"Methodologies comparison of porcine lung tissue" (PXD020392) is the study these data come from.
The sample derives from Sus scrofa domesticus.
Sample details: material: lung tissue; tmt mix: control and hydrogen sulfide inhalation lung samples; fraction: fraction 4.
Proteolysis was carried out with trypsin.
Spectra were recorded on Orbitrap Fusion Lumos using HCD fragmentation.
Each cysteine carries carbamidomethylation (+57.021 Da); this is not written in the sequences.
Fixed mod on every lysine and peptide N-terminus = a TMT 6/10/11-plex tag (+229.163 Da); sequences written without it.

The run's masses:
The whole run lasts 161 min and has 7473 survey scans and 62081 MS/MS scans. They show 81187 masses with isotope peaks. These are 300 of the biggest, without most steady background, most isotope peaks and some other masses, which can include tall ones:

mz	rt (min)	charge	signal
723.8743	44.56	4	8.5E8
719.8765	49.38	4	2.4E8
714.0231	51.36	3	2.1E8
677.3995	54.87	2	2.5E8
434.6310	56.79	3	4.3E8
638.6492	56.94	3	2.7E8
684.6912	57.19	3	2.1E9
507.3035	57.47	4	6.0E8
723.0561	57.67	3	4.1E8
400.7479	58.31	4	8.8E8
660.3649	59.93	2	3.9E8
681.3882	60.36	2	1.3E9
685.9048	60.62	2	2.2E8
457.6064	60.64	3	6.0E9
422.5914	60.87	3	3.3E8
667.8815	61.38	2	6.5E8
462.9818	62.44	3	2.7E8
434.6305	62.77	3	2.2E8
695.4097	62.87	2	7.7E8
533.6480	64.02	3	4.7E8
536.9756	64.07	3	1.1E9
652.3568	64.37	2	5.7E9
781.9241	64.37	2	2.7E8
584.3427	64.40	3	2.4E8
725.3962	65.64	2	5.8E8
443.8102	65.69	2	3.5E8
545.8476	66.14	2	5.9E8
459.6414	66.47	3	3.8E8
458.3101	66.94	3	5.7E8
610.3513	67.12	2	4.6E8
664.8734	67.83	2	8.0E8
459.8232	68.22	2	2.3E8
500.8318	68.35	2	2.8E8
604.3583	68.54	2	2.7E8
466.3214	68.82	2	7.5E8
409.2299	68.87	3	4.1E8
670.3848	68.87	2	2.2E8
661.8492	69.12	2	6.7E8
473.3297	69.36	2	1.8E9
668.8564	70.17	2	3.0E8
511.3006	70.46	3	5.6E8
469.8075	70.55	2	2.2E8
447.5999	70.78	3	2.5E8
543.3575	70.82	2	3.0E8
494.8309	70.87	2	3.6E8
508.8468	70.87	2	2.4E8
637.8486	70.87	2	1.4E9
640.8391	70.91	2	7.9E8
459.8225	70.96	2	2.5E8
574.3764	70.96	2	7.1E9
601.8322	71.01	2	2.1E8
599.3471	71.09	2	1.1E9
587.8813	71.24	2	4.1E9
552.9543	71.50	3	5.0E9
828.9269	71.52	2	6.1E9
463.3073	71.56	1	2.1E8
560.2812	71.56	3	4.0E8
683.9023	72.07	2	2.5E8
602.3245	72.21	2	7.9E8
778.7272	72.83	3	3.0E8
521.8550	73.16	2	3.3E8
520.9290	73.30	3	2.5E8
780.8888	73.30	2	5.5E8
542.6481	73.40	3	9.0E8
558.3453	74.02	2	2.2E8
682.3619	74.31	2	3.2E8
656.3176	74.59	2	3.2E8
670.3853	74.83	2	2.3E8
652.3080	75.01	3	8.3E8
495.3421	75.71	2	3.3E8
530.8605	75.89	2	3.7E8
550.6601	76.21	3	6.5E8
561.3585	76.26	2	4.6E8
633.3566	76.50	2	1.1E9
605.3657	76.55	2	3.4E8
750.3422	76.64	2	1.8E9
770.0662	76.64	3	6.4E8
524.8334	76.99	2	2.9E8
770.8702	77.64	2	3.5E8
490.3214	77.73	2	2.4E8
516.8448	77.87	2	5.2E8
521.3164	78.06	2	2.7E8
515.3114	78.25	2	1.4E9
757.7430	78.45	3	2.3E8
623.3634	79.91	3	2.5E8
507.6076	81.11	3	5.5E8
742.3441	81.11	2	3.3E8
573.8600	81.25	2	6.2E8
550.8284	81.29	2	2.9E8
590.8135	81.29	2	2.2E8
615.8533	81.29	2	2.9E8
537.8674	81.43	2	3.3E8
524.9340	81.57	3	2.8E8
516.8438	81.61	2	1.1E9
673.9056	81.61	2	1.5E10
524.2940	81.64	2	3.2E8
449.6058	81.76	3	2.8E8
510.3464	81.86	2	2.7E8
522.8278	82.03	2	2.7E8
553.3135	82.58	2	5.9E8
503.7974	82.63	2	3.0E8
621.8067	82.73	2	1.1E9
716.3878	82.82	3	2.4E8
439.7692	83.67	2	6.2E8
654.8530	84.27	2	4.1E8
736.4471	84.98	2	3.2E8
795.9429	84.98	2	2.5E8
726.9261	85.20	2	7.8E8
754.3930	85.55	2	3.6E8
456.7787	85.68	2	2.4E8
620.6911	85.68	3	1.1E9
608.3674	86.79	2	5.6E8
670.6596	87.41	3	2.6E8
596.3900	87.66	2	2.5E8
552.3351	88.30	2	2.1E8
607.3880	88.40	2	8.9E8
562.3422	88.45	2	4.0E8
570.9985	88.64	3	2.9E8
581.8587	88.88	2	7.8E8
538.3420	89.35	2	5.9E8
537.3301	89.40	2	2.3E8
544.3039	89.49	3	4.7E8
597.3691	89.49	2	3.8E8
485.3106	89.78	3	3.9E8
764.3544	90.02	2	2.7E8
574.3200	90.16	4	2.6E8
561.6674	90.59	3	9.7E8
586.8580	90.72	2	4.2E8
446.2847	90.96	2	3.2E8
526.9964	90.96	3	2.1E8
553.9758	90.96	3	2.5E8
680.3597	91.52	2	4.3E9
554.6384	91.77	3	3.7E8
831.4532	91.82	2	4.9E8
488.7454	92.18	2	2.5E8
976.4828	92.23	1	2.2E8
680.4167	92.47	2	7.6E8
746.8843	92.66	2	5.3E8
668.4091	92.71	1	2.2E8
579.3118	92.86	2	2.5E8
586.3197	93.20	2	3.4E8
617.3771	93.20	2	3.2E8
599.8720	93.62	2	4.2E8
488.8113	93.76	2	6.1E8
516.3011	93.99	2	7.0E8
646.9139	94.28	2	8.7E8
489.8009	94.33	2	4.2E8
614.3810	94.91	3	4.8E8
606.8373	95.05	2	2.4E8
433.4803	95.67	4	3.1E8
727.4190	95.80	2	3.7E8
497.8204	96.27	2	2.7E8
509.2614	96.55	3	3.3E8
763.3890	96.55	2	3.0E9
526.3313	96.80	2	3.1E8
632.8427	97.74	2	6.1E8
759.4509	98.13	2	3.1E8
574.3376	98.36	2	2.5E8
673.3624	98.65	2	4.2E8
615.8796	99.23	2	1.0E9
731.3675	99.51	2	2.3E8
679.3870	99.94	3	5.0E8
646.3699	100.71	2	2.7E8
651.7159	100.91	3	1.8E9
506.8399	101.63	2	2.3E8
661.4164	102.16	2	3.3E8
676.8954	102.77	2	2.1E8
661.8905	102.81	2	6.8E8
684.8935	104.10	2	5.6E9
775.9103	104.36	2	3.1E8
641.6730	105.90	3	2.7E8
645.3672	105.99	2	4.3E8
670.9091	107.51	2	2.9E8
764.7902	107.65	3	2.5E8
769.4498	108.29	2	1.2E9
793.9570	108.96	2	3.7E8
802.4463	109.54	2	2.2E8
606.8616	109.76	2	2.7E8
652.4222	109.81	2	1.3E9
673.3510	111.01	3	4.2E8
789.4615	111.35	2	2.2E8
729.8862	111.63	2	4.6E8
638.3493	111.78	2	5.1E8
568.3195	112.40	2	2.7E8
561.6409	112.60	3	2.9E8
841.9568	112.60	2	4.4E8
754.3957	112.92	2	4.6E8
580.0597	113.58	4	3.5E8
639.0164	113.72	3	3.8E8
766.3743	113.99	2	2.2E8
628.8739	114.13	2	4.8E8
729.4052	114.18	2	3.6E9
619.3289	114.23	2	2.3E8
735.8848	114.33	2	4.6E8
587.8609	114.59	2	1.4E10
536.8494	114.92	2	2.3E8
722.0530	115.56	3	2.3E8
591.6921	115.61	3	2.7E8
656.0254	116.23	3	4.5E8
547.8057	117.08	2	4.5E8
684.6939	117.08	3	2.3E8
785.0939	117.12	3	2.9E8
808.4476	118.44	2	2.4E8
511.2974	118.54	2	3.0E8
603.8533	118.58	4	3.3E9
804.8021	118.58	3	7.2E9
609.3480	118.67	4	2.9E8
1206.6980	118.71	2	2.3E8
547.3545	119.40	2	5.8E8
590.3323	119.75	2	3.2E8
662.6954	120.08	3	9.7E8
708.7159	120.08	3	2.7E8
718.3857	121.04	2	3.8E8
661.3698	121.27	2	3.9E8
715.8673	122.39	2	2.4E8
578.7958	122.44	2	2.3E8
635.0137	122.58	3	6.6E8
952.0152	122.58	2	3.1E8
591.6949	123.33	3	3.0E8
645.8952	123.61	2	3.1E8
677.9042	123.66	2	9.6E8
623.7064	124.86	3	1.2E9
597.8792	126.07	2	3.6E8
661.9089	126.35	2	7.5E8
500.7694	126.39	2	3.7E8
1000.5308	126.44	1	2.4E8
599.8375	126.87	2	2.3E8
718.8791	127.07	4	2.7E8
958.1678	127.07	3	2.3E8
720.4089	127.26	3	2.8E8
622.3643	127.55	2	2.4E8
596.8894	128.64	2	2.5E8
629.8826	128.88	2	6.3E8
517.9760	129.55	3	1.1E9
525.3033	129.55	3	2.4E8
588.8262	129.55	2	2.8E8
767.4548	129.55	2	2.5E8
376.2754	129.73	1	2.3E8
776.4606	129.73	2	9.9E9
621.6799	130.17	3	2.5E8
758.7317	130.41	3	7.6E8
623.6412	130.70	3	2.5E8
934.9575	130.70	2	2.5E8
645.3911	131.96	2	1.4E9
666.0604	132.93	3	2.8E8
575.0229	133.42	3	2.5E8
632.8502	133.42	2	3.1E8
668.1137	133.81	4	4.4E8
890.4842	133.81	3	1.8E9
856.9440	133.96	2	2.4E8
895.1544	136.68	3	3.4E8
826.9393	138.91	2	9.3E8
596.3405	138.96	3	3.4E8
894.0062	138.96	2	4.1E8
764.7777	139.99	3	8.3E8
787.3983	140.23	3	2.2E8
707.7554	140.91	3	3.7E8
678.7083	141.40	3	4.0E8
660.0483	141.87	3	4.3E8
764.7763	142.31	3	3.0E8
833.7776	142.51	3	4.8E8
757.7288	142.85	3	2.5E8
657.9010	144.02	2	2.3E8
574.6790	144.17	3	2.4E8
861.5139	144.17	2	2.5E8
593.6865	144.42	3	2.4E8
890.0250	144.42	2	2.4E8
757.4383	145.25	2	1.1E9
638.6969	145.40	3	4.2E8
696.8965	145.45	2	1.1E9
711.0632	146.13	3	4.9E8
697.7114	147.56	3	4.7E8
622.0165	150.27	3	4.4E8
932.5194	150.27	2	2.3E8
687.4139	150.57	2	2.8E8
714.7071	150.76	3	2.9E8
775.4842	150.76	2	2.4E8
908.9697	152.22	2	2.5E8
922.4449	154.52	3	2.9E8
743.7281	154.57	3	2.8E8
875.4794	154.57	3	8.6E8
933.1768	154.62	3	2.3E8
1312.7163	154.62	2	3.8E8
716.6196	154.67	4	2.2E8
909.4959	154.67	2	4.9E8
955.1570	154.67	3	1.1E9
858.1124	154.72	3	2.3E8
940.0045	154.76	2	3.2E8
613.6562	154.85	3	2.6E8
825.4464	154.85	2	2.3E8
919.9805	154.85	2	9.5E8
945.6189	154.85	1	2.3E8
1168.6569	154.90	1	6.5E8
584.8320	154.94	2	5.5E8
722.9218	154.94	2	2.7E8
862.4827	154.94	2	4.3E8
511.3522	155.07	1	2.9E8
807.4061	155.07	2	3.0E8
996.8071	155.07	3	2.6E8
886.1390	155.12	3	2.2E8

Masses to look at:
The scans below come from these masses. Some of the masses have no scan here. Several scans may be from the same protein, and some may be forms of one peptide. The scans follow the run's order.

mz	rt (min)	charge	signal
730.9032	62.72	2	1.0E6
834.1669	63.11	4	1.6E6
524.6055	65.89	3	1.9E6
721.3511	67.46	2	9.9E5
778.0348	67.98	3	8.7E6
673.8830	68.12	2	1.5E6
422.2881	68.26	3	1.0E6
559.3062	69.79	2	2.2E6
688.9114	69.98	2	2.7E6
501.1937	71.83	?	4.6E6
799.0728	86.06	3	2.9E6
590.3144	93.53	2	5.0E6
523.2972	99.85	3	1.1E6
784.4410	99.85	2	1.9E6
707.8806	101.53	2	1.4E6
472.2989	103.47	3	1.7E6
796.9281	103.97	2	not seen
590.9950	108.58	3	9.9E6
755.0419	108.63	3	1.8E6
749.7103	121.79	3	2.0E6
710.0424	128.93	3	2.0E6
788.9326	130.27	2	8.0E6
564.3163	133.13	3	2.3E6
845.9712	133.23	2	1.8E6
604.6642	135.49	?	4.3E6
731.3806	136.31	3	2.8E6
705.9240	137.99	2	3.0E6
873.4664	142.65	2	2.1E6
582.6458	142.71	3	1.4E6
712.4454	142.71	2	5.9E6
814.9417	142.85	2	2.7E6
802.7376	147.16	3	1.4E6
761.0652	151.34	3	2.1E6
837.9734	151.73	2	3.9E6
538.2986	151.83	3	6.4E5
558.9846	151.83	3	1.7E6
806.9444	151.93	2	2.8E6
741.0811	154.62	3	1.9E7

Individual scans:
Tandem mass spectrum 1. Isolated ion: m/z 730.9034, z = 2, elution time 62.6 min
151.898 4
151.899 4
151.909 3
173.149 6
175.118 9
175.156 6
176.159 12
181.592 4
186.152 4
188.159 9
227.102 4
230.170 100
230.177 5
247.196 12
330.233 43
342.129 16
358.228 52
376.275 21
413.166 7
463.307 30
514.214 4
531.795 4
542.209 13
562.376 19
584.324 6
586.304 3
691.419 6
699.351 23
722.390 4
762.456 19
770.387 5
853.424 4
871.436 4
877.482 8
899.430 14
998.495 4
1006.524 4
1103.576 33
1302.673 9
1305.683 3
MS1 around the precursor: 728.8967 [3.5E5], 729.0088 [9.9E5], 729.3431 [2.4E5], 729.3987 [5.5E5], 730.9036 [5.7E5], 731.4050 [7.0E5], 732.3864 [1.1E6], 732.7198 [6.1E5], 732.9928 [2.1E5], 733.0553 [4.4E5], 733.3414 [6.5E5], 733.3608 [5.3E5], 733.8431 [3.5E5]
Interpreted peaks:
- 230.170: whole tag
- 358.228: b1
- 330.233: a1
- 1103.576: y8
- 463.307: y2
- 699.351: b4
- 376.275: y1
- 762.456: y5
- 562.376: y3
- 342.129: int. PED
- 899.430: b6
- 542.209: int. PEDAE
- 877.482: y6
- 413.166: int. PEDA
- 691.419: y4
- 584.324: b3
- 770.387: b5
- 1006.524: y7
- 227.102: int. PE
- 871.436: a6
- 998.495: b7
- 722.390: precursor-NH3++
Candidates, best first:
  QPEDAEVSK	99%

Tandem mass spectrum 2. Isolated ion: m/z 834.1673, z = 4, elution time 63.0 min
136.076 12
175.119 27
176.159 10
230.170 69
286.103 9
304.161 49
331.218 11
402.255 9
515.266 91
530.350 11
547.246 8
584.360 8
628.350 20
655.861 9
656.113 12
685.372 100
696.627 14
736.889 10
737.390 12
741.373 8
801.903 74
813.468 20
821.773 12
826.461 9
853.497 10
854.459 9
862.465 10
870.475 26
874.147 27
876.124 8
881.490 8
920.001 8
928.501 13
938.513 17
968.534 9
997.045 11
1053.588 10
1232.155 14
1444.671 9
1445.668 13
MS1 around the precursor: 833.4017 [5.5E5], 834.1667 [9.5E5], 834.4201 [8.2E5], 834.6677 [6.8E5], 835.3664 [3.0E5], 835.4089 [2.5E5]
Interpreted peaks: none
Candidates, best first: unidentified

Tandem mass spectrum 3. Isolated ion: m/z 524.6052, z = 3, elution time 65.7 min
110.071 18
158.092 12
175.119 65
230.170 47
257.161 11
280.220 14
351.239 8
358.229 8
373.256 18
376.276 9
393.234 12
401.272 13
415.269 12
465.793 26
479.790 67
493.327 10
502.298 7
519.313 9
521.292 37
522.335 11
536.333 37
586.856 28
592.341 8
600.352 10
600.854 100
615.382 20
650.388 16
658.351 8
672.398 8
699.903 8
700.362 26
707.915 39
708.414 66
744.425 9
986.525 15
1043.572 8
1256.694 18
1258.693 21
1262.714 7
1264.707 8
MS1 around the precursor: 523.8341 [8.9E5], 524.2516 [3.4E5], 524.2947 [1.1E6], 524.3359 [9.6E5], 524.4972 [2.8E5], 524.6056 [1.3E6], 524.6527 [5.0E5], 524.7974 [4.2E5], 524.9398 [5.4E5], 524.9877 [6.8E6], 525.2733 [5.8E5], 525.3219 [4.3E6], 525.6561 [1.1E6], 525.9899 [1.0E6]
Interpreted peaks:
- 175.119: y1
- 230.170: whole tag
- 521.292: b2
- 700.362: y6
- 110.071: immonium H
- 393.234: b1
- 158.092: y1-NH3
- 257.161: y2-NH3
- 658.351: b3
Candidates, best first:
  YQHVDPEEAVR	99%
Probably mixed in: KNQELEVVR, charge 3, m/z 524.99; its peaks: y3 373.256, y4 502.298, y5 615.382, y6 744.425, y8 986.525

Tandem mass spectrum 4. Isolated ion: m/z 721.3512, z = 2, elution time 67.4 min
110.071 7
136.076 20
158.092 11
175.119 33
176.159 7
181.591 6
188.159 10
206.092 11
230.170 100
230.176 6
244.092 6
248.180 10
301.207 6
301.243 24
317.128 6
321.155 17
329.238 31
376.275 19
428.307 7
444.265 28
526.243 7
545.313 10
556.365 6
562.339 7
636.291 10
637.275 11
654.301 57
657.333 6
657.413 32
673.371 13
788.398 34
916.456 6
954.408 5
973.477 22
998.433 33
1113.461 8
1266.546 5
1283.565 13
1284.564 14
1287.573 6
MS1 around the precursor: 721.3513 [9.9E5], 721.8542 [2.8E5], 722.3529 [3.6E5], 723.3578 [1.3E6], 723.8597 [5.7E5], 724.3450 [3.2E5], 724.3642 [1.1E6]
Interpreted peaks:
- 230.170: whole tag
- 654.301: y5
- 788.398: b5
- 175.119: y1
- 998.433: y8
- 329.238: b1
- 444.265: b2
- 301.243: a1
- 973.477: b7
- 136.076: immonium Y
- 321.155: y2-NH3
- 673.371: b4
- 158.092: y1-NH3
- 637.275: y5-NH3
- 545.313: b3
- 1113.461: y9
- 526.243: y4
- 916.456: b6
- 244.092: int. QD
- 317.128: int. QGM
Candidates, best first:
  VDTQDQGMYR	99%

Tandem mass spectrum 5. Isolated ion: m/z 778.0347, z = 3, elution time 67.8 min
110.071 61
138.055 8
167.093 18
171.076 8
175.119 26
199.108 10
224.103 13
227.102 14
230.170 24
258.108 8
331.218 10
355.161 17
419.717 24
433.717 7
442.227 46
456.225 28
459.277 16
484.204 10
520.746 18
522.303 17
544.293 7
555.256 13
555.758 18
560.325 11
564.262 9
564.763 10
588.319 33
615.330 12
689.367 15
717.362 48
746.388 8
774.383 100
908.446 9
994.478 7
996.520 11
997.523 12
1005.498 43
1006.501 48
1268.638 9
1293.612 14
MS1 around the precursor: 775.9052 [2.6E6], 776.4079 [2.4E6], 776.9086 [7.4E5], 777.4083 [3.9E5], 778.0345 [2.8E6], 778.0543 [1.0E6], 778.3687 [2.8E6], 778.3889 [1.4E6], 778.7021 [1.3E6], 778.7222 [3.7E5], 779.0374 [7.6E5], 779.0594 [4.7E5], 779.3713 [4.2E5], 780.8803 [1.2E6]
Interpreted peaks:
- 774.383: b5
- 110.071: immonium H
- 717.362: b4
- 1006.501: y8 iso1
- 1005.498: y8
- 588.319: b3
- 456.225: b6++
- 175.119: y1
- 230.170: whole tag
- 520.746: b7++
- 355.161: int. PEQ
- 522.303: y4
- 459.277: b2
- 689.367: a4
- 227.102: int. EP
- 555.256: b8-H2O++
- 560.325: a3
- 331.218: b1
- 484.204: int. EPEQ
- 564.763: b8++ iso1
- 199.108: int. EP-CO
- 908.446: y7
- 564.262: b8++
- 258.108: int. QE
- 746.388: a5
Candidates, best first:
  TQEEGHESAEPEQEAYLR	99%

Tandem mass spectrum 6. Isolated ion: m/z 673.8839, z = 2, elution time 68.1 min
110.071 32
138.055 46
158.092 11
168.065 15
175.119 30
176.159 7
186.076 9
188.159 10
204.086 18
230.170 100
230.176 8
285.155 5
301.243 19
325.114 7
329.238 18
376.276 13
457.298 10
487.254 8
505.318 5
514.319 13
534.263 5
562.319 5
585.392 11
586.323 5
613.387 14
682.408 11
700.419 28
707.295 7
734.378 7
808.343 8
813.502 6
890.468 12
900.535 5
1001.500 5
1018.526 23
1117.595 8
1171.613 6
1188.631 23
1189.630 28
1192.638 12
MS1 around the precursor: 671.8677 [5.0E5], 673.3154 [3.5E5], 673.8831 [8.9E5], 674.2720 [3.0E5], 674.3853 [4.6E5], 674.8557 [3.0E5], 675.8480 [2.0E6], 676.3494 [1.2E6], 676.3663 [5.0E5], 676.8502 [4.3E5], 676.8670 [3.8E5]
Interpreted peaks:
- 230.170: whole tag
- 175.119: y1
- 700.419: b5
- 1018.526: y10
- 301.243: a1
- 329.238: b1
- 613.387: b4
- 514.319: b3
- 890.468: y9
- 158.092: y1-NH3
- 585.392: a4
- 682.408: b5-H2O
- 457.298: b2
- 734.378: y7
- 813.502: b6
- 1001.500: y10-NH3
- 900.535: b7
- 534.263: y5
- 285.155: int. QGV
Candidates, best first:
  VQGVSISNSAR	99%

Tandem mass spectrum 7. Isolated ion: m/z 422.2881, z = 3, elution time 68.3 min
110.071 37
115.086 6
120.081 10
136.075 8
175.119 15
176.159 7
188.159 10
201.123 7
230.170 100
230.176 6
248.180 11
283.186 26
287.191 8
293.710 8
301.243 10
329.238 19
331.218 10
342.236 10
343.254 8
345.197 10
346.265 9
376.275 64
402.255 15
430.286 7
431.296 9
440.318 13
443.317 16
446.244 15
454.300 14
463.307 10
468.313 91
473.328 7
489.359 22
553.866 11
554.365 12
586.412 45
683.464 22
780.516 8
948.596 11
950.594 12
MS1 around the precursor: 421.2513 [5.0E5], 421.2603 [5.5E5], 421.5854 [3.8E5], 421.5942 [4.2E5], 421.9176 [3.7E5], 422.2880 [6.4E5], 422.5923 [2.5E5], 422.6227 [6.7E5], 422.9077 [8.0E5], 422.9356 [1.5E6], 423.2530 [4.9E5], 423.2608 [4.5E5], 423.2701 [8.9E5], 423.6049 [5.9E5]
Interpreted peaks:
- 230.170: whole tag
- 468.313: b2-NH3
- 376.275: y1
- 586.412: y3
- 283.186: b3-NH3++
- 489.359: y2
- 683.464: y4
- 329.238: b1
- 342.236: y4++
- 331.218: b4-H2O++
- 301.243: a1
- 780.516: y5
- 293.710: y3++
Candidates, best first:
  VRPPPLK	99%

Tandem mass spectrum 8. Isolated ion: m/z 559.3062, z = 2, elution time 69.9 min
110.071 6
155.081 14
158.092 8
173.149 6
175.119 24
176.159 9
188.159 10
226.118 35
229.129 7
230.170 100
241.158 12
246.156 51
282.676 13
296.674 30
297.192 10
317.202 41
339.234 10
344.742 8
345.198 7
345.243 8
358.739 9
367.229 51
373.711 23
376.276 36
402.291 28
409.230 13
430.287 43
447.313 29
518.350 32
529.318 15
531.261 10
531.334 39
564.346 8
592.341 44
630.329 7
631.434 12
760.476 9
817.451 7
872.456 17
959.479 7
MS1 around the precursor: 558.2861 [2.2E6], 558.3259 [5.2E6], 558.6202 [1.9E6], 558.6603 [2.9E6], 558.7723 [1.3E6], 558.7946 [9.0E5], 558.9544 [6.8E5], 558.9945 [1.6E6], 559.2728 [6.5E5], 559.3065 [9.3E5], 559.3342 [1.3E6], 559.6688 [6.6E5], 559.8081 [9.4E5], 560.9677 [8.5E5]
Interpreted peaks:
- 230.170: whole tag
- 246.156: y2
- 175.119: y1
- 872.456: b6
- 529.318: b3
- 158.092: y1-NH3
- 229.129: y2-NH3
Candidates, best first:
  LGEVEDAR	90%
Probably mixed in: HPQPGAVELAAK, charge 3, m/z 559.33; its peaks: y1 376.276, y2 447.313, y3 518.350, b3 592.341, y4 631.434, y5 760.476, b6 817.451

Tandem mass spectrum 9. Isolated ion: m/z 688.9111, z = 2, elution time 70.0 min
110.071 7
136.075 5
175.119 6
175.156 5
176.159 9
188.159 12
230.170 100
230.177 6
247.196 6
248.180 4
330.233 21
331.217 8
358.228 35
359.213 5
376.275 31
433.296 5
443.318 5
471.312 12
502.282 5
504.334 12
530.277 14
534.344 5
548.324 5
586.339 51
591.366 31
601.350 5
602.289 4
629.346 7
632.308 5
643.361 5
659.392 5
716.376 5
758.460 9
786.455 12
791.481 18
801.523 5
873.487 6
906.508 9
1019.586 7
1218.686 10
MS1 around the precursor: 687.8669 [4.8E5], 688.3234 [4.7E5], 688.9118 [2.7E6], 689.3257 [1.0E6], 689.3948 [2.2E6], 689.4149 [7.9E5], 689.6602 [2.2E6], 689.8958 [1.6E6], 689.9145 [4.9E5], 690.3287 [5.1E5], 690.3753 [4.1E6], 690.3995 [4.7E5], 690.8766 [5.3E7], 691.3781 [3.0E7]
Interpreted peaks:
- 230.170: whole tag
- 586.339: b3
- 358.228: b1
- 591.366: y3
- 376.275: y1
- 330.233: a1
- 791.481: y5
- 786.455: b5
- 471.312: b2
- 504.334: y2
- 758.460: a5
- 906.508: y6
- 1019.586: y7
- 873.487: b6
- 443.318: a2
Candidates, best first:
  QLDTVSQK	99%

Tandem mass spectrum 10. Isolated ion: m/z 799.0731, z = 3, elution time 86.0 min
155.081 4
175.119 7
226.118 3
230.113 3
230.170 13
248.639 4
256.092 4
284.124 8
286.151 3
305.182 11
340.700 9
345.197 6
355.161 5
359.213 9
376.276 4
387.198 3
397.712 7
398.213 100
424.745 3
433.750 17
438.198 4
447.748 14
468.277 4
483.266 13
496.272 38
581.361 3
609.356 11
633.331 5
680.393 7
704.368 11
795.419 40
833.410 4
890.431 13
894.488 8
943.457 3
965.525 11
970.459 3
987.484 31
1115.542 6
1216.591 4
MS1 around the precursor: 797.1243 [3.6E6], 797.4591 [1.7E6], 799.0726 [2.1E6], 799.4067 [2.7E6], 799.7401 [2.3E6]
Interpreted peaks:
- 398.213: b5++
- 795.419: b5
- 496.272: b2
- 987.484: y9
- 447.748: b6++
- 890.431: y8
- 483.266: b7++
- 230.170: whole tag
- 305.182: b3++
- 609.356: b3
- 965.525: b7
- 704.368: y6
- 359.213: b1
- 340.700: b4++
- 894.488: b6
- 284.124: int. PGE
- 680.393: b4
- 175.119: y1
- 1115.542: y11
- 633.331: y5
- 355.161: int. APGE
- 833.410: y7
- 468.277: a2
- 248.639: b2++
- 155.081: int. PG
- 1216.591: y12
- 970.459: y9-NH3
- 230.113: int. TQ
- 581.361: a3
- 387.198: y3-NH3
- 226.118: int. GAP
- 286.151: y2-NH3
Candidates, best first:
  EHLADVAVDTGAPGEATQTQR	99%

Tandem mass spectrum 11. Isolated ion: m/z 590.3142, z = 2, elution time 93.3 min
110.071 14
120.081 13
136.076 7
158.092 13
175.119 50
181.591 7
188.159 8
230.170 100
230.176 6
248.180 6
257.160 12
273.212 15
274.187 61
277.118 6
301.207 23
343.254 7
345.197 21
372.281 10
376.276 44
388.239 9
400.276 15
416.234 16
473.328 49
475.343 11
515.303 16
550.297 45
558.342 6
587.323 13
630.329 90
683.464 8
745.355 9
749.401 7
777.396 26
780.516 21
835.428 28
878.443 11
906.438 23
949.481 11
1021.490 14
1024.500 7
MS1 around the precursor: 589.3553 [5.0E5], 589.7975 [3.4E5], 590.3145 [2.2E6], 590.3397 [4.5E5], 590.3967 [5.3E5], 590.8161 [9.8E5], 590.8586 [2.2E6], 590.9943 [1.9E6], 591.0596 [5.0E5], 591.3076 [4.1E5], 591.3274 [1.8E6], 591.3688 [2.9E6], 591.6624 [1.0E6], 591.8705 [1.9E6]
Interpreted peaks:
- 230.170: whole tag
- 630.329: b4
- 274.187: y2
- 175.119: y1
- 550.297: y4
- 835.428: y7
- 777.396: b5
- 906.438: b6
- 345.197: b1
- 515.303: b3
- 416.234: b2
- 120.081: immonium F
- 158.092: y1-NH3
- 257.160: y2-NH3
- 878.443: a6
- 388.239: a2
- 749.401: a5
- 277.118: int. FE
Candidates, best first:
  DAVDFEVR	99%

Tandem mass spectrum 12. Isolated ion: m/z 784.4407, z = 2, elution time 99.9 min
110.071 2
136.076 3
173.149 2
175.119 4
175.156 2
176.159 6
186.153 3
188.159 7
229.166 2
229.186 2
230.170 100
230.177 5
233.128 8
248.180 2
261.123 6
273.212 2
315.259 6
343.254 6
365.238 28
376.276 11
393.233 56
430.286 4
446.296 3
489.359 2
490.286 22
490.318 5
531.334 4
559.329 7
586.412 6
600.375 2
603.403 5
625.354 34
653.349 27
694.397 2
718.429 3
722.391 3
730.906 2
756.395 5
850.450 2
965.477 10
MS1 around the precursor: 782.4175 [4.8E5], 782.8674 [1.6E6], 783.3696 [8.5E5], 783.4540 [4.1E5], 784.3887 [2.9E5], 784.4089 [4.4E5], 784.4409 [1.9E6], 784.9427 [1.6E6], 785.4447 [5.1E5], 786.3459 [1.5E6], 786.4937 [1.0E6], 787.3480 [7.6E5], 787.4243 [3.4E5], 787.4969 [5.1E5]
Interpreted peaks:
- 230.170: whole tag
- 376.276: y1
- 965.477: b6
- 559.329: b3
- 343.254: b1
- 315.259: a1
- 603.403: y3
- 490.318: y2
- 430.286: b2
- 531.334: a3
- 136.076: immonium Y
- 718.429: y4
- 722.391: b4
- 694.397: a4
- 850.450: b5
Candidates, best first:
  LSEYQDINK	99%

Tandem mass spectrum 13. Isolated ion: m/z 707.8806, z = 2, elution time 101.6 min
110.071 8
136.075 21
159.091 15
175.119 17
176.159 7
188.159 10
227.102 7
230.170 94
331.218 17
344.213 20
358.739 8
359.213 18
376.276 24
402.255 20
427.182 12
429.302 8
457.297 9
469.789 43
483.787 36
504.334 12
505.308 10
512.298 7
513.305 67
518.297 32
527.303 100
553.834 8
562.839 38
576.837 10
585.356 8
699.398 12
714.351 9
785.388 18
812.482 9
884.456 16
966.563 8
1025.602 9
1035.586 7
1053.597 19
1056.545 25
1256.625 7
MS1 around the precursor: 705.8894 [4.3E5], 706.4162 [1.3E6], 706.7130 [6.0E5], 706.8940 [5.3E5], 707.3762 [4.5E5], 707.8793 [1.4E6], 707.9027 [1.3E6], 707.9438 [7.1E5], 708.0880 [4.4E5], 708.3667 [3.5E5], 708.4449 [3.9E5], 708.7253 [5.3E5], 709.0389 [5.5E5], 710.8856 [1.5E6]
Interpreted peaks:
- 230.170: whole tag
- 1056.545: y9
- 785.388: b5
- 359.213: b1
- 175.119: y1
- 331.218: a1
- 884.456: b6
- 159.091: immonium W
- 714.351: b4
Candidates, best first:
  EPEEAVWVAR	99%

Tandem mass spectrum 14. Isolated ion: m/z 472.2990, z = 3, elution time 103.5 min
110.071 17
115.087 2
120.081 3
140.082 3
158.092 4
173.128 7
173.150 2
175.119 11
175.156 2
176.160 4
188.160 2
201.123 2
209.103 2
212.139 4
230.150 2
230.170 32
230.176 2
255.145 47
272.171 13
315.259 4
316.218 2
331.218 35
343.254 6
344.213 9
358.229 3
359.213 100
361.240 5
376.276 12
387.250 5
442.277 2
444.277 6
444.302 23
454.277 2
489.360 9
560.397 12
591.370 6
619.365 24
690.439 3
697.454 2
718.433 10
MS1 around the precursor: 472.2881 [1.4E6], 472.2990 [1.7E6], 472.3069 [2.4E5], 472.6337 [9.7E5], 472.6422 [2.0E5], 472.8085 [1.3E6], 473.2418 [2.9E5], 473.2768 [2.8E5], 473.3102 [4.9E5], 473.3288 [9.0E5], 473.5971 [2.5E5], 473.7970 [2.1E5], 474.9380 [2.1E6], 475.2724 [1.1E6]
Interpreted peaks:
- 359.213: b1
- 331.218: a1
- 230.170: whole tag
- 619.365: b3
- 444.302: a2
- 110.071: immonium H
- 376.276: y1
- 560.397: y3
- 718.433: b4
- 489.360: y2
- 591.370: a3
- 120.081: immonium F
- 690.439: a4
- 209.103: int. HA
- 697.454: y4
Candidates, best first:
  ELFVHAIK	90%

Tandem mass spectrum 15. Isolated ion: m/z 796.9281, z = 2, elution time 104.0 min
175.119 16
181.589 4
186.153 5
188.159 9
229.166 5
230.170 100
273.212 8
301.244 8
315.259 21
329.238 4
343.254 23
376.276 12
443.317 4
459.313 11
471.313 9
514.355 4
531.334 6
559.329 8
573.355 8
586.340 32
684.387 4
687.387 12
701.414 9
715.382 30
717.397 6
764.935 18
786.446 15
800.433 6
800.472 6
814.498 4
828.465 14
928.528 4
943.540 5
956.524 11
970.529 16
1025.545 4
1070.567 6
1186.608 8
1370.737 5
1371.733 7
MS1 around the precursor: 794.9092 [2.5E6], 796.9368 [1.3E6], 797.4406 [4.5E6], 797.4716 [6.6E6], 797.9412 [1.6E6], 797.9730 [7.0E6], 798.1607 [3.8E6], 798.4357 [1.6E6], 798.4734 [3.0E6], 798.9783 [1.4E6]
Interpreted peaks:
- 230.170: whole tag
- 343.254: b1
- 315.259: a1
- 764.935: precursor-CH4SO++
- 175.119: y1
- 970.529: y9-CH4SO
- 559.329: b3
- 1186.608: y11-CH4SO
- 717.397: b5
- 800.433: b6-CH4SO
- 531.334: a3
Candidates, best first:
  ITDGTM(ox)LQAIER	90%

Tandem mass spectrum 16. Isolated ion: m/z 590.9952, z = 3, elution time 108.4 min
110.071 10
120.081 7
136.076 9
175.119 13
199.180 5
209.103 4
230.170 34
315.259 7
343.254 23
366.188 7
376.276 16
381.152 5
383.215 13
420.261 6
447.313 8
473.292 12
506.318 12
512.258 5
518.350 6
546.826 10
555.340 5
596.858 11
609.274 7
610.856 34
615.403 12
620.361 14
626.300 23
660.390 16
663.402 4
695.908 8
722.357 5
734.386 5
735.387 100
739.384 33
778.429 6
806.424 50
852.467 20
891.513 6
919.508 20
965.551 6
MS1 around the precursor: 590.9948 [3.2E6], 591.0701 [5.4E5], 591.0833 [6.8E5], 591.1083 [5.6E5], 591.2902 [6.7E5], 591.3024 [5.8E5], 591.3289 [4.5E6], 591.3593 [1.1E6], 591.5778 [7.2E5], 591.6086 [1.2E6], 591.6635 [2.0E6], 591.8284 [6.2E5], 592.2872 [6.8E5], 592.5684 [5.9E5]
Interpreted peaks:
- 735.387: b4
- 806.424: b5
- 230.170: whole tag
- 739.384: y6
- 626.300: y5
- 343.254: b1
- 919.508: b6
- 852.467: y7
- 620.361: b3
- 383.215: y3
- 175.119: y1
- 506.318: b2
- 110.071: immonium H
- 136.076: immonium Y
- 315.259: a1
- 609.274: y5-NH3
- 366.188: y3-NH3
- 891.513: a6
- 965.551: y8
- 778.429: a5
- 381.152: int. NEH
- 512.258: y4
- 722.357: y6-NH3
- 209.103: int. HA
Candidates, best first:
  IYNDALIINEHAR	99%

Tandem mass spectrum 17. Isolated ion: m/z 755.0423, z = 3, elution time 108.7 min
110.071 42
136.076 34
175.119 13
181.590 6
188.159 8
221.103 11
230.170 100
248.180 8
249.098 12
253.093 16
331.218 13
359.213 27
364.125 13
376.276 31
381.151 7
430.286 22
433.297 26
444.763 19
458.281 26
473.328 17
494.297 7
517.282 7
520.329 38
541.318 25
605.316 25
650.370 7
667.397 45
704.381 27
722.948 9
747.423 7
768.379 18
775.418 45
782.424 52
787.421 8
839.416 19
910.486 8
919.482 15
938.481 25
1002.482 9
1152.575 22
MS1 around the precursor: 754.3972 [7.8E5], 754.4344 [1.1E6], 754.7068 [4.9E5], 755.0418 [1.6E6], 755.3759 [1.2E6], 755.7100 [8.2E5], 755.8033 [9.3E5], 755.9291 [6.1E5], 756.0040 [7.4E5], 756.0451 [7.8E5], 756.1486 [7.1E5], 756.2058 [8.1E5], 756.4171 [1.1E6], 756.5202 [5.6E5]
Interpreted peaks:
- 230.170: whole tag
- 782.424: y5
- 775.418: b5-CH4SO
- 667.397: y4
- 110.071: immonium H
- 520.329: y3
- 136.076: immonium Y
- 376.276: y1
- 359.213: b1
- 704.381: b4-CH4SO
- 458.281: b2
- 433.297: y2
- 605.316: b3
- 938.481: b6-CH4SO
- 541.318: b3-CH4SO
- 430.286: a2
- 1152.575: b8-CH4SO
- 839.416: b5
- 768.379: b4
- 253.093: int. HD
- 919.482: y6
- 331.218: a1
- 1002.482: b6
- 650.370: y4-NH3
- 381.151: int. DQH
Candidates, best first:
  EVM(ox)YAYVDQHDFSGK	99%

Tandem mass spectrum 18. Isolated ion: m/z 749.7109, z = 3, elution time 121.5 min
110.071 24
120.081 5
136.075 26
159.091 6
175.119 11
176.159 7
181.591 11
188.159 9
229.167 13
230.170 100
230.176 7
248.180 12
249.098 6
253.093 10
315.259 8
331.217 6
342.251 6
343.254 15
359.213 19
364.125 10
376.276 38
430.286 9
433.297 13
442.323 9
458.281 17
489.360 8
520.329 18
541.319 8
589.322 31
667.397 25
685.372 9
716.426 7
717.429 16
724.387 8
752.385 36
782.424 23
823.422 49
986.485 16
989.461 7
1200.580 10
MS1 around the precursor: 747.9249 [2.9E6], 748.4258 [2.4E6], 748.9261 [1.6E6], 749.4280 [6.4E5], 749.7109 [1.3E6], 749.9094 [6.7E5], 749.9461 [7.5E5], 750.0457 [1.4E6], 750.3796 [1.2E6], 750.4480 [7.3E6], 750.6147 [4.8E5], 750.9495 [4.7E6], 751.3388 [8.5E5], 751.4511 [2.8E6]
Against scan 17, the neutral mass is about 15.99 Da lighter. Shared peaks include scan 17's b1, b2, y1, y2, y3, y4 and y5. Shifted by that mass: scan 17's b3 to 589.322, b4 to 752.385, b5 to 823.422, b6 to 986.485.
Interpreted peaks:
- 230.170: whole tag
- 823.422: b5
- 376.276: y1
- 752.385: b4
- 589.322: b3
- 136.075: immonium Y
- 667.397: y4
- 110.071: immonium H
- 782.424: y5
- 359.213: b1
- 520.329: y3
- 458.281: b2
- 986.485: b6
- 433.297: y2
- 253.093: int. HD
- 1200.580: b8
- 430.286: a2
- 724.387: a4
- 331.217: a1
- 120.081: immonium F
Candidates, best first:
  EVMYAYVDQHDFSGK	99%

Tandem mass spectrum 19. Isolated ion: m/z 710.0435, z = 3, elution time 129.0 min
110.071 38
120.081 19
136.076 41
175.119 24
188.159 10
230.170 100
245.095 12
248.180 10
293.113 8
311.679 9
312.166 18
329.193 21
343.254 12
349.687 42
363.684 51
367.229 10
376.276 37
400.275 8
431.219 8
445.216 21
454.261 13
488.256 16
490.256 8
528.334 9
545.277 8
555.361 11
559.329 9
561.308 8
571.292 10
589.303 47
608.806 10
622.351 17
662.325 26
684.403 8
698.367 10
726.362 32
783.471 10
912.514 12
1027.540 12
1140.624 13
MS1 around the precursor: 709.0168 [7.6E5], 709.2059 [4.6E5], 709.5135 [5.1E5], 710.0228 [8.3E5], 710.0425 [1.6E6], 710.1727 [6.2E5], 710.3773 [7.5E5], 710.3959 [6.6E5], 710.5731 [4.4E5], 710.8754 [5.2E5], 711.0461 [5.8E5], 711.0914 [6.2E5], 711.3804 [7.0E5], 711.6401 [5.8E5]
Interpreted peaks:
- 230.170: whole tag
- 363.684: b4++
- 589.303: b3
- 136.076: immonium Y
- 110.071: immonium H
- 726.362: b4
- 175.119: y1
- 329.193: y3
- 445.216: b5++
- 312.166: y3-NH3
- 488.256: b2
- 1140.624: y10
- 912.514: y8
- 1027.540: y9
- 555.361: y5
- 783.471: y7
- 608.806: b8++
- 698.367: a4
- 571.292: b3-H2O
- 561.308: a3
- 684.403: y6
Candidates, best first:
  EETHYVIDEVELIPGR	99%

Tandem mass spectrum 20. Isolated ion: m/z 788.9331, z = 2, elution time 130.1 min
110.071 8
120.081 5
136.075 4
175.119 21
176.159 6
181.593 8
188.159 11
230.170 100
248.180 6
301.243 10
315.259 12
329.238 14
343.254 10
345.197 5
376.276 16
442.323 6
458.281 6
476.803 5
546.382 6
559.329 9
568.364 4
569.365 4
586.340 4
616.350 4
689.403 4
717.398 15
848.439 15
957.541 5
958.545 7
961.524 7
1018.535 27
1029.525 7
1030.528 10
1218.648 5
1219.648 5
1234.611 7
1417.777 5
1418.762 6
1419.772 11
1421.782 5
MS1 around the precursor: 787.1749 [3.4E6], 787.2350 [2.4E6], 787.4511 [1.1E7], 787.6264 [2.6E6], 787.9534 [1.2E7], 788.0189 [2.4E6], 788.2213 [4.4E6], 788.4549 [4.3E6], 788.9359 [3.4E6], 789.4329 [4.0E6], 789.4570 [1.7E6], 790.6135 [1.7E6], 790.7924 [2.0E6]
Relative to scan 15, this peptide measures about 15.99 Da lighter. Shared peaks include scan 15's b1, b3, b5 and y1.
Interpreted peaks:
- 230.170: whole tag
- 1018.535: y9
- 175.119: y1
- 717.398: b5
- 848.439: b6
- 315.259: a1
- 343.254: b1
- 559.329: b3
- 961.524: b7
- 1234.611: y11
- 616.350: b4
- 689.403: a5
Candidates, best first:
  ITDGTMLQAIER	99%

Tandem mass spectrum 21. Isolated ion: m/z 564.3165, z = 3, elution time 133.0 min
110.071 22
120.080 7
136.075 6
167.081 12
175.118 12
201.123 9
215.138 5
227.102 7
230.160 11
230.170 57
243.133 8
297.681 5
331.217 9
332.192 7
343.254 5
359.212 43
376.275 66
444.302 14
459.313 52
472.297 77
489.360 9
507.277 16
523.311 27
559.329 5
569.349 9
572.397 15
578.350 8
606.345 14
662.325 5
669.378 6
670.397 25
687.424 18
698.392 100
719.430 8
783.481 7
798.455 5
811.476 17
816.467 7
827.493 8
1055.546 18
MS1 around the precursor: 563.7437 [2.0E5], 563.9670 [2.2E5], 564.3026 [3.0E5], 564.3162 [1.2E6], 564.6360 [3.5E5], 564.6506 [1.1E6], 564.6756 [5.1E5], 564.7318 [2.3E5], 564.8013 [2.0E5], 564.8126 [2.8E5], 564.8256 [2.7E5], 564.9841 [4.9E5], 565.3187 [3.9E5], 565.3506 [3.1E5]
Interpreted peaks:
- 698.392: b4
- 472.297: b2
- 376.275: y1
- 230.170: whole tag
- 459.313: y2-CH4SO
- 359.212: b1
- 523.311: y2
- 670.397: a4
- 687.424: y4-CH4SO
- 1055.546: b7
- 811.476: b5
- 572.397: y3-CH4SO
- 444.302: a2
- 569.349: b3
- 331.217: a1
- 243.133: int. EL
- 783.481: a5
- 816.467: y5-CH4SO
- 227.102: int. PE
- 215.138: int. EL-CO
Candidates, best first:
  ELPELEDLM(ox)K	99%

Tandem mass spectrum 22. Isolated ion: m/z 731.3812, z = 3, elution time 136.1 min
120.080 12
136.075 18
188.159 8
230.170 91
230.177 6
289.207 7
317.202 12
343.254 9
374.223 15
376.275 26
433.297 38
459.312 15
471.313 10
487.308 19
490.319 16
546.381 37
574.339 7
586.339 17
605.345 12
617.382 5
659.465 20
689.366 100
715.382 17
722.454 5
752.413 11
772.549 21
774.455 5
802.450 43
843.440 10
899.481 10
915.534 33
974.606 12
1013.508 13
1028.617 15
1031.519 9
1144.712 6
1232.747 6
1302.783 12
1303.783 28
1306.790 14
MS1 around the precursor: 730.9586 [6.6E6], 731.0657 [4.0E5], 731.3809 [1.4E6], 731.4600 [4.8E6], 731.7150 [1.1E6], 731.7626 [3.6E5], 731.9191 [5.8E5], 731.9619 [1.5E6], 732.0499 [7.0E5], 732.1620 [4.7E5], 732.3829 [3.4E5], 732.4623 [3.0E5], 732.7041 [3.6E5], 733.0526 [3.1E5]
Interpreted peaks:
- 230.170: whole tag
- 376.275: y1
- 136.075: immonium Y
- 715.382: b4
- 586.339: b3
- 490.319: y2
- 1013.508: b7-H2O
- 605.345: y3
- 120.080: immonium F
- 752.413: y4
- 899.481: y5
- 843.440: b5
- 471.313: b2
- 343.254: b1
- 1031.519: b7
Candidates, best first:
  IQDEQTSYVFFDNK	99%
Probably mixed in: SGLSDIILGK, charge 2, m/z 730.96; its peaks: b2 374.223, y2 433.297, b3 487.308, y3 546.381, b4 574.339, y4 659.465, b5 689.366, y5 772.549, b6 802.450, b7 915.534, y7 974.606, b8 1028.617, y9 1144.712

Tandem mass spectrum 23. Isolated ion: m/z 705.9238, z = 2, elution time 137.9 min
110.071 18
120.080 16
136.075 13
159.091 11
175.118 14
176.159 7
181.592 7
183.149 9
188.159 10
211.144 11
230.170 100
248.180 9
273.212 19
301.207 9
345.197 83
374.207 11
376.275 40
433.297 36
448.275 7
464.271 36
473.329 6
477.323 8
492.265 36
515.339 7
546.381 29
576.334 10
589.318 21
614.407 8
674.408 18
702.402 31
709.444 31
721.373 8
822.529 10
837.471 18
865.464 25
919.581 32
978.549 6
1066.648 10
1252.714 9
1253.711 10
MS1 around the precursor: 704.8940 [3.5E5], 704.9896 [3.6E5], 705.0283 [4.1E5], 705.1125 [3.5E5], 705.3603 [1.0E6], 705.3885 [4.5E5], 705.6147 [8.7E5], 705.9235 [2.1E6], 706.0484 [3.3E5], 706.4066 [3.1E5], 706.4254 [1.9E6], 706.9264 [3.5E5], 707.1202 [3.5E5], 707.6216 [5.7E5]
Interpreted peaks:
- 230.170: whole tag
- 345.197: b1
- 376.275: y1
- 433.297: y2
- 464.271: a2
- 492.265: b2
- 919.581: y6
- 702.402: b4
- 709.444: y4
- 546.381: y3
- 865.464: b5
- 589.318: b3
- 674.408: a4
- 837.471: a5
- 120.080: immonium F
- 136.075: immonium Y
- 374.207: int. PLY
- 211.144: int. PL
- 822.529: y5
- 1066.648: y7
- 183.149: int. PL-CO
- 978.549: b6
Candidates, best first:
  DFPLYLGK	99%

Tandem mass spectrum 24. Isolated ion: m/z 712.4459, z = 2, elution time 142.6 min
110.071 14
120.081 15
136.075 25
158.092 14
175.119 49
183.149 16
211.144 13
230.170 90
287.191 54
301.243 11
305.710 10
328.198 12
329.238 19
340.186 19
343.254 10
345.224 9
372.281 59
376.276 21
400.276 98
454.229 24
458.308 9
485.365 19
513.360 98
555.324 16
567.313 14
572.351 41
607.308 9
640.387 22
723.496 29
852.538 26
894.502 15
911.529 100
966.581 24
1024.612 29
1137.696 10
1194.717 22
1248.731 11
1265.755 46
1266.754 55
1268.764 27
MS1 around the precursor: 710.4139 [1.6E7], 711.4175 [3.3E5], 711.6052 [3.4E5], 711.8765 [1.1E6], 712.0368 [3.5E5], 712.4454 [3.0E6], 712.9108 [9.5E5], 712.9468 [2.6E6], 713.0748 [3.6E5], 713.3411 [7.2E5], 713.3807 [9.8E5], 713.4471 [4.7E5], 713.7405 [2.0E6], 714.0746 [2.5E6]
Interpreted peaks:
- 911.529: y8
- 513.360: b3
- 400.276: b2
- 230.170: whole tag
- 372.281: a2
- 287.191: b1
- 175.119: y1
- 572.351: y5
- 1024.612: y9
- 723.496: b5
- 852.538: b6
- 966.581: b7
- 454.229: int. PLEN
- 485.365: a3
- 340.186: int. PLE
- 183.149: int. IP-CO
- 555.324: y5-NH3
- 894.502: y8-NH3
- 158.092: y1-NH3
- 567.313: int. PLENL
- 211.144: int. IP
- 328.198: y3-NH3
- 1137.696: y10
- 345.224: y3
- 458.308: y4
Candidates, best first:
  GIIPLENLGIR	99%

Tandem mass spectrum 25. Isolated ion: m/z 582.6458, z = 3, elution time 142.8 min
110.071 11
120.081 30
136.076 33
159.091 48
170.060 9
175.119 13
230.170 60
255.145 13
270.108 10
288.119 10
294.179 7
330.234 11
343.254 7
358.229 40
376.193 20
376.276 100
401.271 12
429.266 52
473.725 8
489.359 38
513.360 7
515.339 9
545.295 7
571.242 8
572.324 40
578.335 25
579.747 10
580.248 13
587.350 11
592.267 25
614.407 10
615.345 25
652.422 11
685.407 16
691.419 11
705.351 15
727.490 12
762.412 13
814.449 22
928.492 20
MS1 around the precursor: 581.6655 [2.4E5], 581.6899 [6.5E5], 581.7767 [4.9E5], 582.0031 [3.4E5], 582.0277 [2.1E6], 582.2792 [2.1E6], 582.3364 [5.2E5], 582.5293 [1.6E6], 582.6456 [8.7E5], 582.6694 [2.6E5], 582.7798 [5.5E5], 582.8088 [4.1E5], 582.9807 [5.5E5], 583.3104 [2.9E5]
Interpreted peaks:
- 230.170: whole tag
- 572.324: b3
- 592.267: y5
- 814.449: b5
- 376.193: y3
- 928.492: b6
- 685.407: b4
- 705.351: y6
- 175.119: y1
Candidates, best first:
  NLDLENLITDSNR	99%

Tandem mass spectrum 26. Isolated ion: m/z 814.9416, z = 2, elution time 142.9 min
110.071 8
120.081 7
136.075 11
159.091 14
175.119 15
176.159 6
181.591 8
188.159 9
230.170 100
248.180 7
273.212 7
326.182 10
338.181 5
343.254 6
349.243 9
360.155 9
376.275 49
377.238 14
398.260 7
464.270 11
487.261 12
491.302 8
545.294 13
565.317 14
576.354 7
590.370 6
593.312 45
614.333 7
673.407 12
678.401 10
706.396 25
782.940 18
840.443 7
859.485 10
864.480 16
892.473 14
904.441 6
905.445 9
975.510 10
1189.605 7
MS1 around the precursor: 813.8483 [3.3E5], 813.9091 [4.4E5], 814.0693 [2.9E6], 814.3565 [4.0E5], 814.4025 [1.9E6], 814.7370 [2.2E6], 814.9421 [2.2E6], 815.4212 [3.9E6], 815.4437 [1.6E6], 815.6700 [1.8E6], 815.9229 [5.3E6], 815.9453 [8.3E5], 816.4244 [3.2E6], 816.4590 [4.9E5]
Interpreted peaks:
- 230.170: whole tag
- 376.275: y1
- 593.312: b3
- 706.396: b4
- 782.940: precursor-CH4SO++
- 864.480: a5
- 159.091: immonium W
- 377.238: b1
- 565.317: a3
- 892.473: b5
- 673.407: y4-CH4SO
- 464.270: b2
- 859.485: y5-CH4SO
- 975.510: b6-CH4SO
- 678.401: a4
- 349.243: a1
- 491.302: y2
- 120.081: immonium F
- 1189.605: b8-CH4SO
- 590.370: y3
Candidates, best first:
  FSELWM(ox)VDK	99%

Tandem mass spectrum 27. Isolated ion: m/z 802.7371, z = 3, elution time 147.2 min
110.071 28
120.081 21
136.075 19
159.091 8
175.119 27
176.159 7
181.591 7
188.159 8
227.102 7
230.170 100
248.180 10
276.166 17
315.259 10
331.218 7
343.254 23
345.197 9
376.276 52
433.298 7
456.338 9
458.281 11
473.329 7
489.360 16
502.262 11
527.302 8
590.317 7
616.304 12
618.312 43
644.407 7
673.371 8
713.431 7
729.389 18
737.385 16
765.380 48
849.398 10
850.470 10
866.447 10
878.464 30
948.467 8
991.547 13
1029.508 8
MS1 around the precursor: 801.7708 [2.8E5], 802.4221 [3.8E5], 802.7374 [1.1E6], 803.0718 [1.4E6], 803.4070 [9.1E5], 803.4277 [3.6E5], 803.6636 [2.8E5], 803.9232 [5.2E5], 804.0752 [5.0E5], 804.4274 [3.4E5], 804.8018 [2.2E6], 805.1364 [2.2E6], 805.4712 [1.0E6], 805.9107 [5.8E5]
Interpreted peaks:
- 230.170: whole tag
- 765.380: b4
- 618.312: b3
- 878.464: b5
- 110.071: immonium H
- 175.119: y1
- 120.081: immonium F
- 136.075: immonium Y
- 729.389: y6
- 276.166: y2
- 737.385: a4
- 991.547: b6
- 616.304: y5
- 458.281: b2
- 502.262: y4
- 850.470: a5
- 866.447: y7
- 345.197: b1
- 1029.508: y8
- 590.317: a3
- 227.102: int. PE
Candidates, best first:
  DLCFILQEEYHLNPETR	99%

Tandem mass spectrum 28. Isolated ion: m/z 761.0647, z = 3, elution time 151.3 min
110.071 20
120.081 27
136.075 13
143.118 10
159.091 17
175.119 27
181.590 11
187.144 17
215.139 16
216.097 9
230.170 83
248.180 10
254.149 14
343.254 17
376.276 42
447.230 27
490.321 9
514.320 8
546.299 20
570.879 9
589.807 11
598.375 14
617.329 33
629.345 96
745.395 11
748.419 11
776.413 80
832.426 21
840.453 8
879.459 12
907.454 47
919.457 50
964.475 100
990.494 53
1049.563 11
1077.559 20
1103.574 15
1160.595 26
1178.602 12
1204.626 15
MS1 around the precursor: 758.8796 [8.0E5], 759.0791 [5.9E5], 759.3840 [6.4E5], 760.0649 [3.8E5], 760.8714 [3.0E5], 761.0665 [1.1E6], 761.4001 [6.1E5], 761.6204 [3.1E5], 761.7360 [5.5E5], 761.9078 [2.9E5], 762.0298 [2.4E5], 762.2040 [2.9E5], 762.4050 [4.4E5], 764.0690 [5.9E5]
Interpreted peaks:
- 964.475: b7
- 629.345: b4
- 230.170: whole tag
- 776.413: b5
- 990.494: y10
- 919.457: y9
- 907.454: b6
- 617.329: y6
- 120.081: immonium F
- 447.230: y4
- 175.119: y1
- 1160.595: b9-H2O
- 832.426: y8
- 546.299: y5
- 1077.559: b8
- 187.144: int. IT-CO
- 343.254: b1
- 215.139: int. IT
- 1204.626: y12
- 1103.574: y11
- 879.459: a6
- 1178.602: b9
- 1049.563: a8
- 748.419: a5
- 745.395: y7
- 216.097: int. SQ
- 514.320: b3
Candidates, best first:
  LGNDFMGITLASSQAVSNAR	99%

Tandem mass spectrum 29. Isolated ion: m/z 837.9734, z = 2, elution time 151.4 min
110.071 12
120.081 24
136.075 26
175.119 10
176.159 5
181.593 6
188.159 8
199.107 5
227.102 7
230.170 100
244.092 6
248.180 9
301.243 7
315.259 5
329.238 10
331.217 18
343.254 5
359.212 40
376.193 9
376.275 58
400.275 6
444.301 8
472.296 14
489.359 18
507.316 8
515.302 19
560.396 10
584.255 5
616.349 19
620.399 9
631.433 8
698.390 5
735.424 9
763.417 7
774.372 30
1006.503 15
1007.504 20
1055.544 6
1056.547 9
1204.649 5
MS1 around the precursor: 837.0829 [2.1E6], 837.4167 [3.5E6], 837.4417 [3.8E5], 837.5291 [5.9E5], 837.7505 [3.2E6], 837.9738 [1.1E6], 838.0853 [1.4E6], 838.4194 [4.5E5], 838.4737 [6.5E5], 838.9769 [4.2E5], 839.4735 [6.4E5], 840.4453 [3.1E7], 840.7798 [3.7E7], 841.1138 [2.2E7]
Relative to scan 21, this peptide measures about 16.00 Da lighter. Shared peaks include scan 21's b1, b2, b4, b7 and y1. Shifted by that mass: that scan's y2 to 507.316.
Interpreted peaks:
- 230.170: whole tag
- 376.275: y1
- 359.212: b1
- 331.217: a1
- 472.296: b2
- 735.424: y4
- 620.399: y3
- 444.301: a2
- 507.316: y2
- 1055.544: b7
- 698.390: b4
- 584.255: int. PELED
Candidates, best first:
  ELPELEDLMK	99%
Probably mixed in: VADTFQDYFGECSEAAIK, charge 3, m/z 837.08; its peaks: b2 400.275, y2 489.359, b3 515.302, y3 560.396, b4 616.349, y4 631.433, b5 763.417, b7 1006.503

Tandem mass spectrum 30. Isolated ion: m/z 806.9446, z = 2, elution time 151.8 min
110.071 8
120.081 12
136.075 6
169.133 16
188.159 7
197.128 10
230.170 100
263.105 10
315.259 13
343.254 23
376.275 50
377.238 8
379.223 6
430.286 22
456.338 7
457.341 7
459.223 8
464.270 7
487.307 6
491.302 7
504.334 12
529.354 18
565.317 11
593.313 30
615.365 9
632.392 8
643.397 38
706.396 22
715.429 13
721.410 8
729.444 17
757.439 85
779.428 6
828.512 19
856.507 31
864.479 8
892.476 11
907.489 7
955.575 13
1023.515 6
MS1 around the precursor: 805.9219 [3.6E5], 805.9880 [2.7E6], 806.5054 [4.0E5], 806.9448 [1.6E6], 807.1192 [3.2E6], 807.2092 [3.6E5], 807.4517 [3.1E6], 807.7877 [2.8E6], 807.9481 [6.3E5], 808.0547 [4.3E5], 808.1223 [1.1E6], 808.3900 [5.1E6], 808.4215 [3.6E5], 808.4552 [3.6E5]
Relative to scan 26, the neutral mass is about 15.99 Da lighter. Recurring here: that scan's b1, b2, b3, b4, b5, y1 and y2.
Interpreted peaks:
- 230.170: whole tag
- 376.275: y1
- 593.313: b3
- 706.396: b4
- 120.081: immonium F
- 565.317: a3
- 892.476: b5
- 864.479: a5
- 721.410: y4
- 377.238: b1
- 491.302: y2
- 907.489: y5
- 464.270: b2
- 1023.515: b6
Candidates, best first:
  FSELWMVDK	99%
Probably mixed in: ISVNNVVPVFDNLM(ox)QQK, charge 3, m/z 807.12; its peaks: b2 430.286, y2 504.334, b3 529.354, y3 632.392, b4 643.397, b5 757.439, y4 779.428, b6 856.507, b7 955.575

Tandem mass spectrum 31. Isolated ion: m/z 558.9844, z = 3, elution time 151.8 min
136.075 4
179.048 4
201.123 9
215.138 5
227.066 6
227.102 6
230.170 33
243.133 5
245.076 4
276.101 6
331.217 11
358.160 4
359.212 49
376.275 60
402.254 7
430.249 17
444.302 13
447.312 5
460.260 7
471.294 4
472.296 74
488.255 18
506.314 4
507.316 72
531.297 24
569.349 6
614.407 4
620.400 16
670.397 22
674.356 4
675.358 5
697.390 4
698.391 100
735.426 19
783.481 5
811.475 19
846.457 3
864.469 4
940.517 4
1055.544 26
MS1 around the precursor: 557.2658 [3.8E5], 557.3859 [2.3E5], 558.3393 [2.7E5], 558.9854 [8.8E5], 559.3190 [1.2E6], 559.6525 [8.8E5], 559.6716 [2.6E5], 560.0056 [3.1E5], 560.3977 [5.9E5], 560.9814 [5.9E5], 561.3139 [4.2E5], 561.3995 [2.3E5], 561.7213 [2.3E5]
Same neutral mass as scan 29, in a different charge state and at about the same time. Shared peaks include scan 29's b1, b2, b4, b7, y1, y2, y3 and y4.
Interpreted peaks:
- 698.391: b4
- 472.296: b2
- 507.316: y2
- 376.275: y1
- 359.212: b1
- 230.170: whole tag
- 1055.544: b7
- 670.397: a4
- 735.426: y4
- 811.475: b5
- 620.400: y3
- 444.302: a2
- 331.217: a1
- 569.349: b3
- 227.102: int. PE
- 227.066: int. ED-H2O
- 215.138: int. EL-CO
- 243.133: int. EL
- 783.481: a5
- 358.160: int. LED
- 864.469: y5
- 245.076: int. ED
- 940.517: b6
- 846.457: y5-H2O
Candidates, best first:
  ELPELEDLMK	99%

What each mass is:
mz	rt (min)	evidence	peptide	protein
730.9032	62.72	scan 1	QPEDAEVSK	CIC
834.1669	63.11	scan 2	not assigned	-
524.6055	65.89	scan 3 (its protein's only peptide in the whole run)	YQHVDPEEAVR	NAPEPLD (rests on one peptide)
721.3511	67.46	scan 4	VDTQDQGMYR	ARFGEF1
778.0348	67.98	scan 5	TQEEGHESAEPEQEAYLR	Diablo IAP-binding mitochondrial protein (A0A8D1YPH8)
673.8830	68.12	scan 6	VQGVSISNSAR	PTPRB
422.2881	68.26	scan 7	VRPPPLK	CIC
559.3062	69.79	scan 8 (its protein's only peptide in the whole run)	LGEVEDAR	RHBDD2 (rests on one peptide)
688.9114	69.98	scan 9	QLDTVSQK	ARFGEF1
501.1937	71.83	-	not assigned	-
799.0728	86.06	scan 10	EHLADVAVDTGAPGEATQTQR	MDC1
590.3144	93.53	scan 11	DAVDFEVR	ARFGEF1
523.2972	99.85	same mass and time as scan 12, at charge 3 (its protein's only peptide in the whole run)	LSEYQDINK	ARHGAP44 (rests on one peptide)
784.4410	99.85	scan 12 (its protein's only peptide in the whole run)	LSEYQDINK	ARHGAP44 (rests on one peptide)
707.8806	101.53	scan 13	EPEEAVWVAR	CIC
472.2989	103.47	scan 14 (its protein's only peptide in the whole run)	ELFVHAIK	SERHL2 (rests on one peptide)
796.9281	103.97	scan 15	ITDGTM(ox)LQAIER	Coatomer subunit gamma (A0A4X1VWZ7)
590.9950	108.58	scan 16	IYNDALIINEHAR	RIGI
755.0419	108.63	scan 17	EVM(ox)YAYVDQHDFSGK	ARFGEF1
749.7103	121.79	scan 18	EVMYAYVDQHDFSGK	ARFGEF1
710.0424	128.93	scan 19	EETHYVIDEVELIPGR	PTPRB
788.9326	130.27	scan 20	ITDGTMLQAIER	Coatomer subunit gamma (A0A4X1VWZ7)
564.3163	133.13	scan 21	ELPELEDLM(ox)K	Glyoxalase domain-containing protein 4 (A0A480YQJ2)
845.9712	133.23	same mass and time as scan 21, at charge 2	ELPELEDLM(ox)K	Glyoxalase domain-containing protein 4 (A0A480YQJ2)
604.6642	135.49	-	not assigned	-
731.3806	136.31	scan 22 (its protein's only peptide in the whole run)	IQDEQTSYVFFDNK	JAM3 (rests on one peptide)
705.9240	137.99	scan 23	DFPLYLGK	MDC1
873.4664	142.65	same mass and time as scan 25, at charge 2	NLDLENLITDSNR	Coatomer subunit gamma (A0A4X1VWZ7)
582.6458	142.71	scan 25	NLDLENLITDSNR	Coatomer subunit gamma (A0A4X1VWZ7)
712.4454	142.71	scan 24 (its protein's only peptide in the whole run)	GIIPLENLGIR	Cytohesin 1 (A0A4X1ULN0) (rests on one peptide)
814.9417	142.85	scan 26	FSELWM(ox)VDK	RIGI
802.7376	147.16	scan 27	DLCFILQEEYHLNPETR	RIGI
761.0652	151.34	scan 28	LGNDFMGITLASSQAVSNAR	Glyoxalase domain-containing protein 4 (A0A480YQJ2)
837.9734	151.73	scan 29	ELPELEDLMK	Glyoxalase domain-containing protein 4 (A0A480YQJ2)
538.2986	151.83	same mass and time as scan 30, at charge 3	FSELWMVDK	RIGI
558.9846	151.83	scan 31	ELPELEDLMK	Glyoxalase domain-containing protein 4 (A0A480YQJ2)
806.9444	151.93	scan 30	FSELWMVDK	RIGI
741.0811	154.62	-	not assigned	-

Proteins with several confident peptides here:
- Scans 1, 7 and 13: 3 peptides of Protein capicua homolog (CIC, A0A8D1CVM5). These scans cover residues 331-340, 385-393 and 2248-2254 of its 2523 residues.
- Scans 4, 9, 11, 17 and 18: 4 peptides of ARF guanine nucleotide exchange factor 1 (ARFGEF1, A0A8D0UK54). These scans cover residues 761-775, 1561-1568 and 1655-1672 of its 1849 residues.
- Scans 6 and 19: 2 peptides of protein-tyrosine-phosphatase (PTPRB, A0A4X1VW31). These scans cover residues 643-658 and 950-960 of its 2221 residues.
- Scans 10 and 23: 2 peptides of Mediator of DNA damage checkpoint protein 1 (MDC1, Q767L8). These scans cover residues 46-53 and 634-654 of its 2042 residues.
- Scans 15, 20 and 25: 2 peptides of Coatomer subunit gamma (A0A4X1VWZ7). These scans cover residues 143-154 and 338-350 of its 883 residues.
- Scans 16, 26, 27 and 30: 3 peptides of Antiviral innate immune response receptor RIG-I (RIGI, Q9GLV6). These scans cover residues 182-190, 550-562 and 616-632 of its 940 residues.
- Scans 21, 28, 29 and 31: 2 peptides of Glyoxalase domain-containing protein 4 (A0A480YQJ2). These scans cover residues 103-122 and 231-240 of its 319 residues.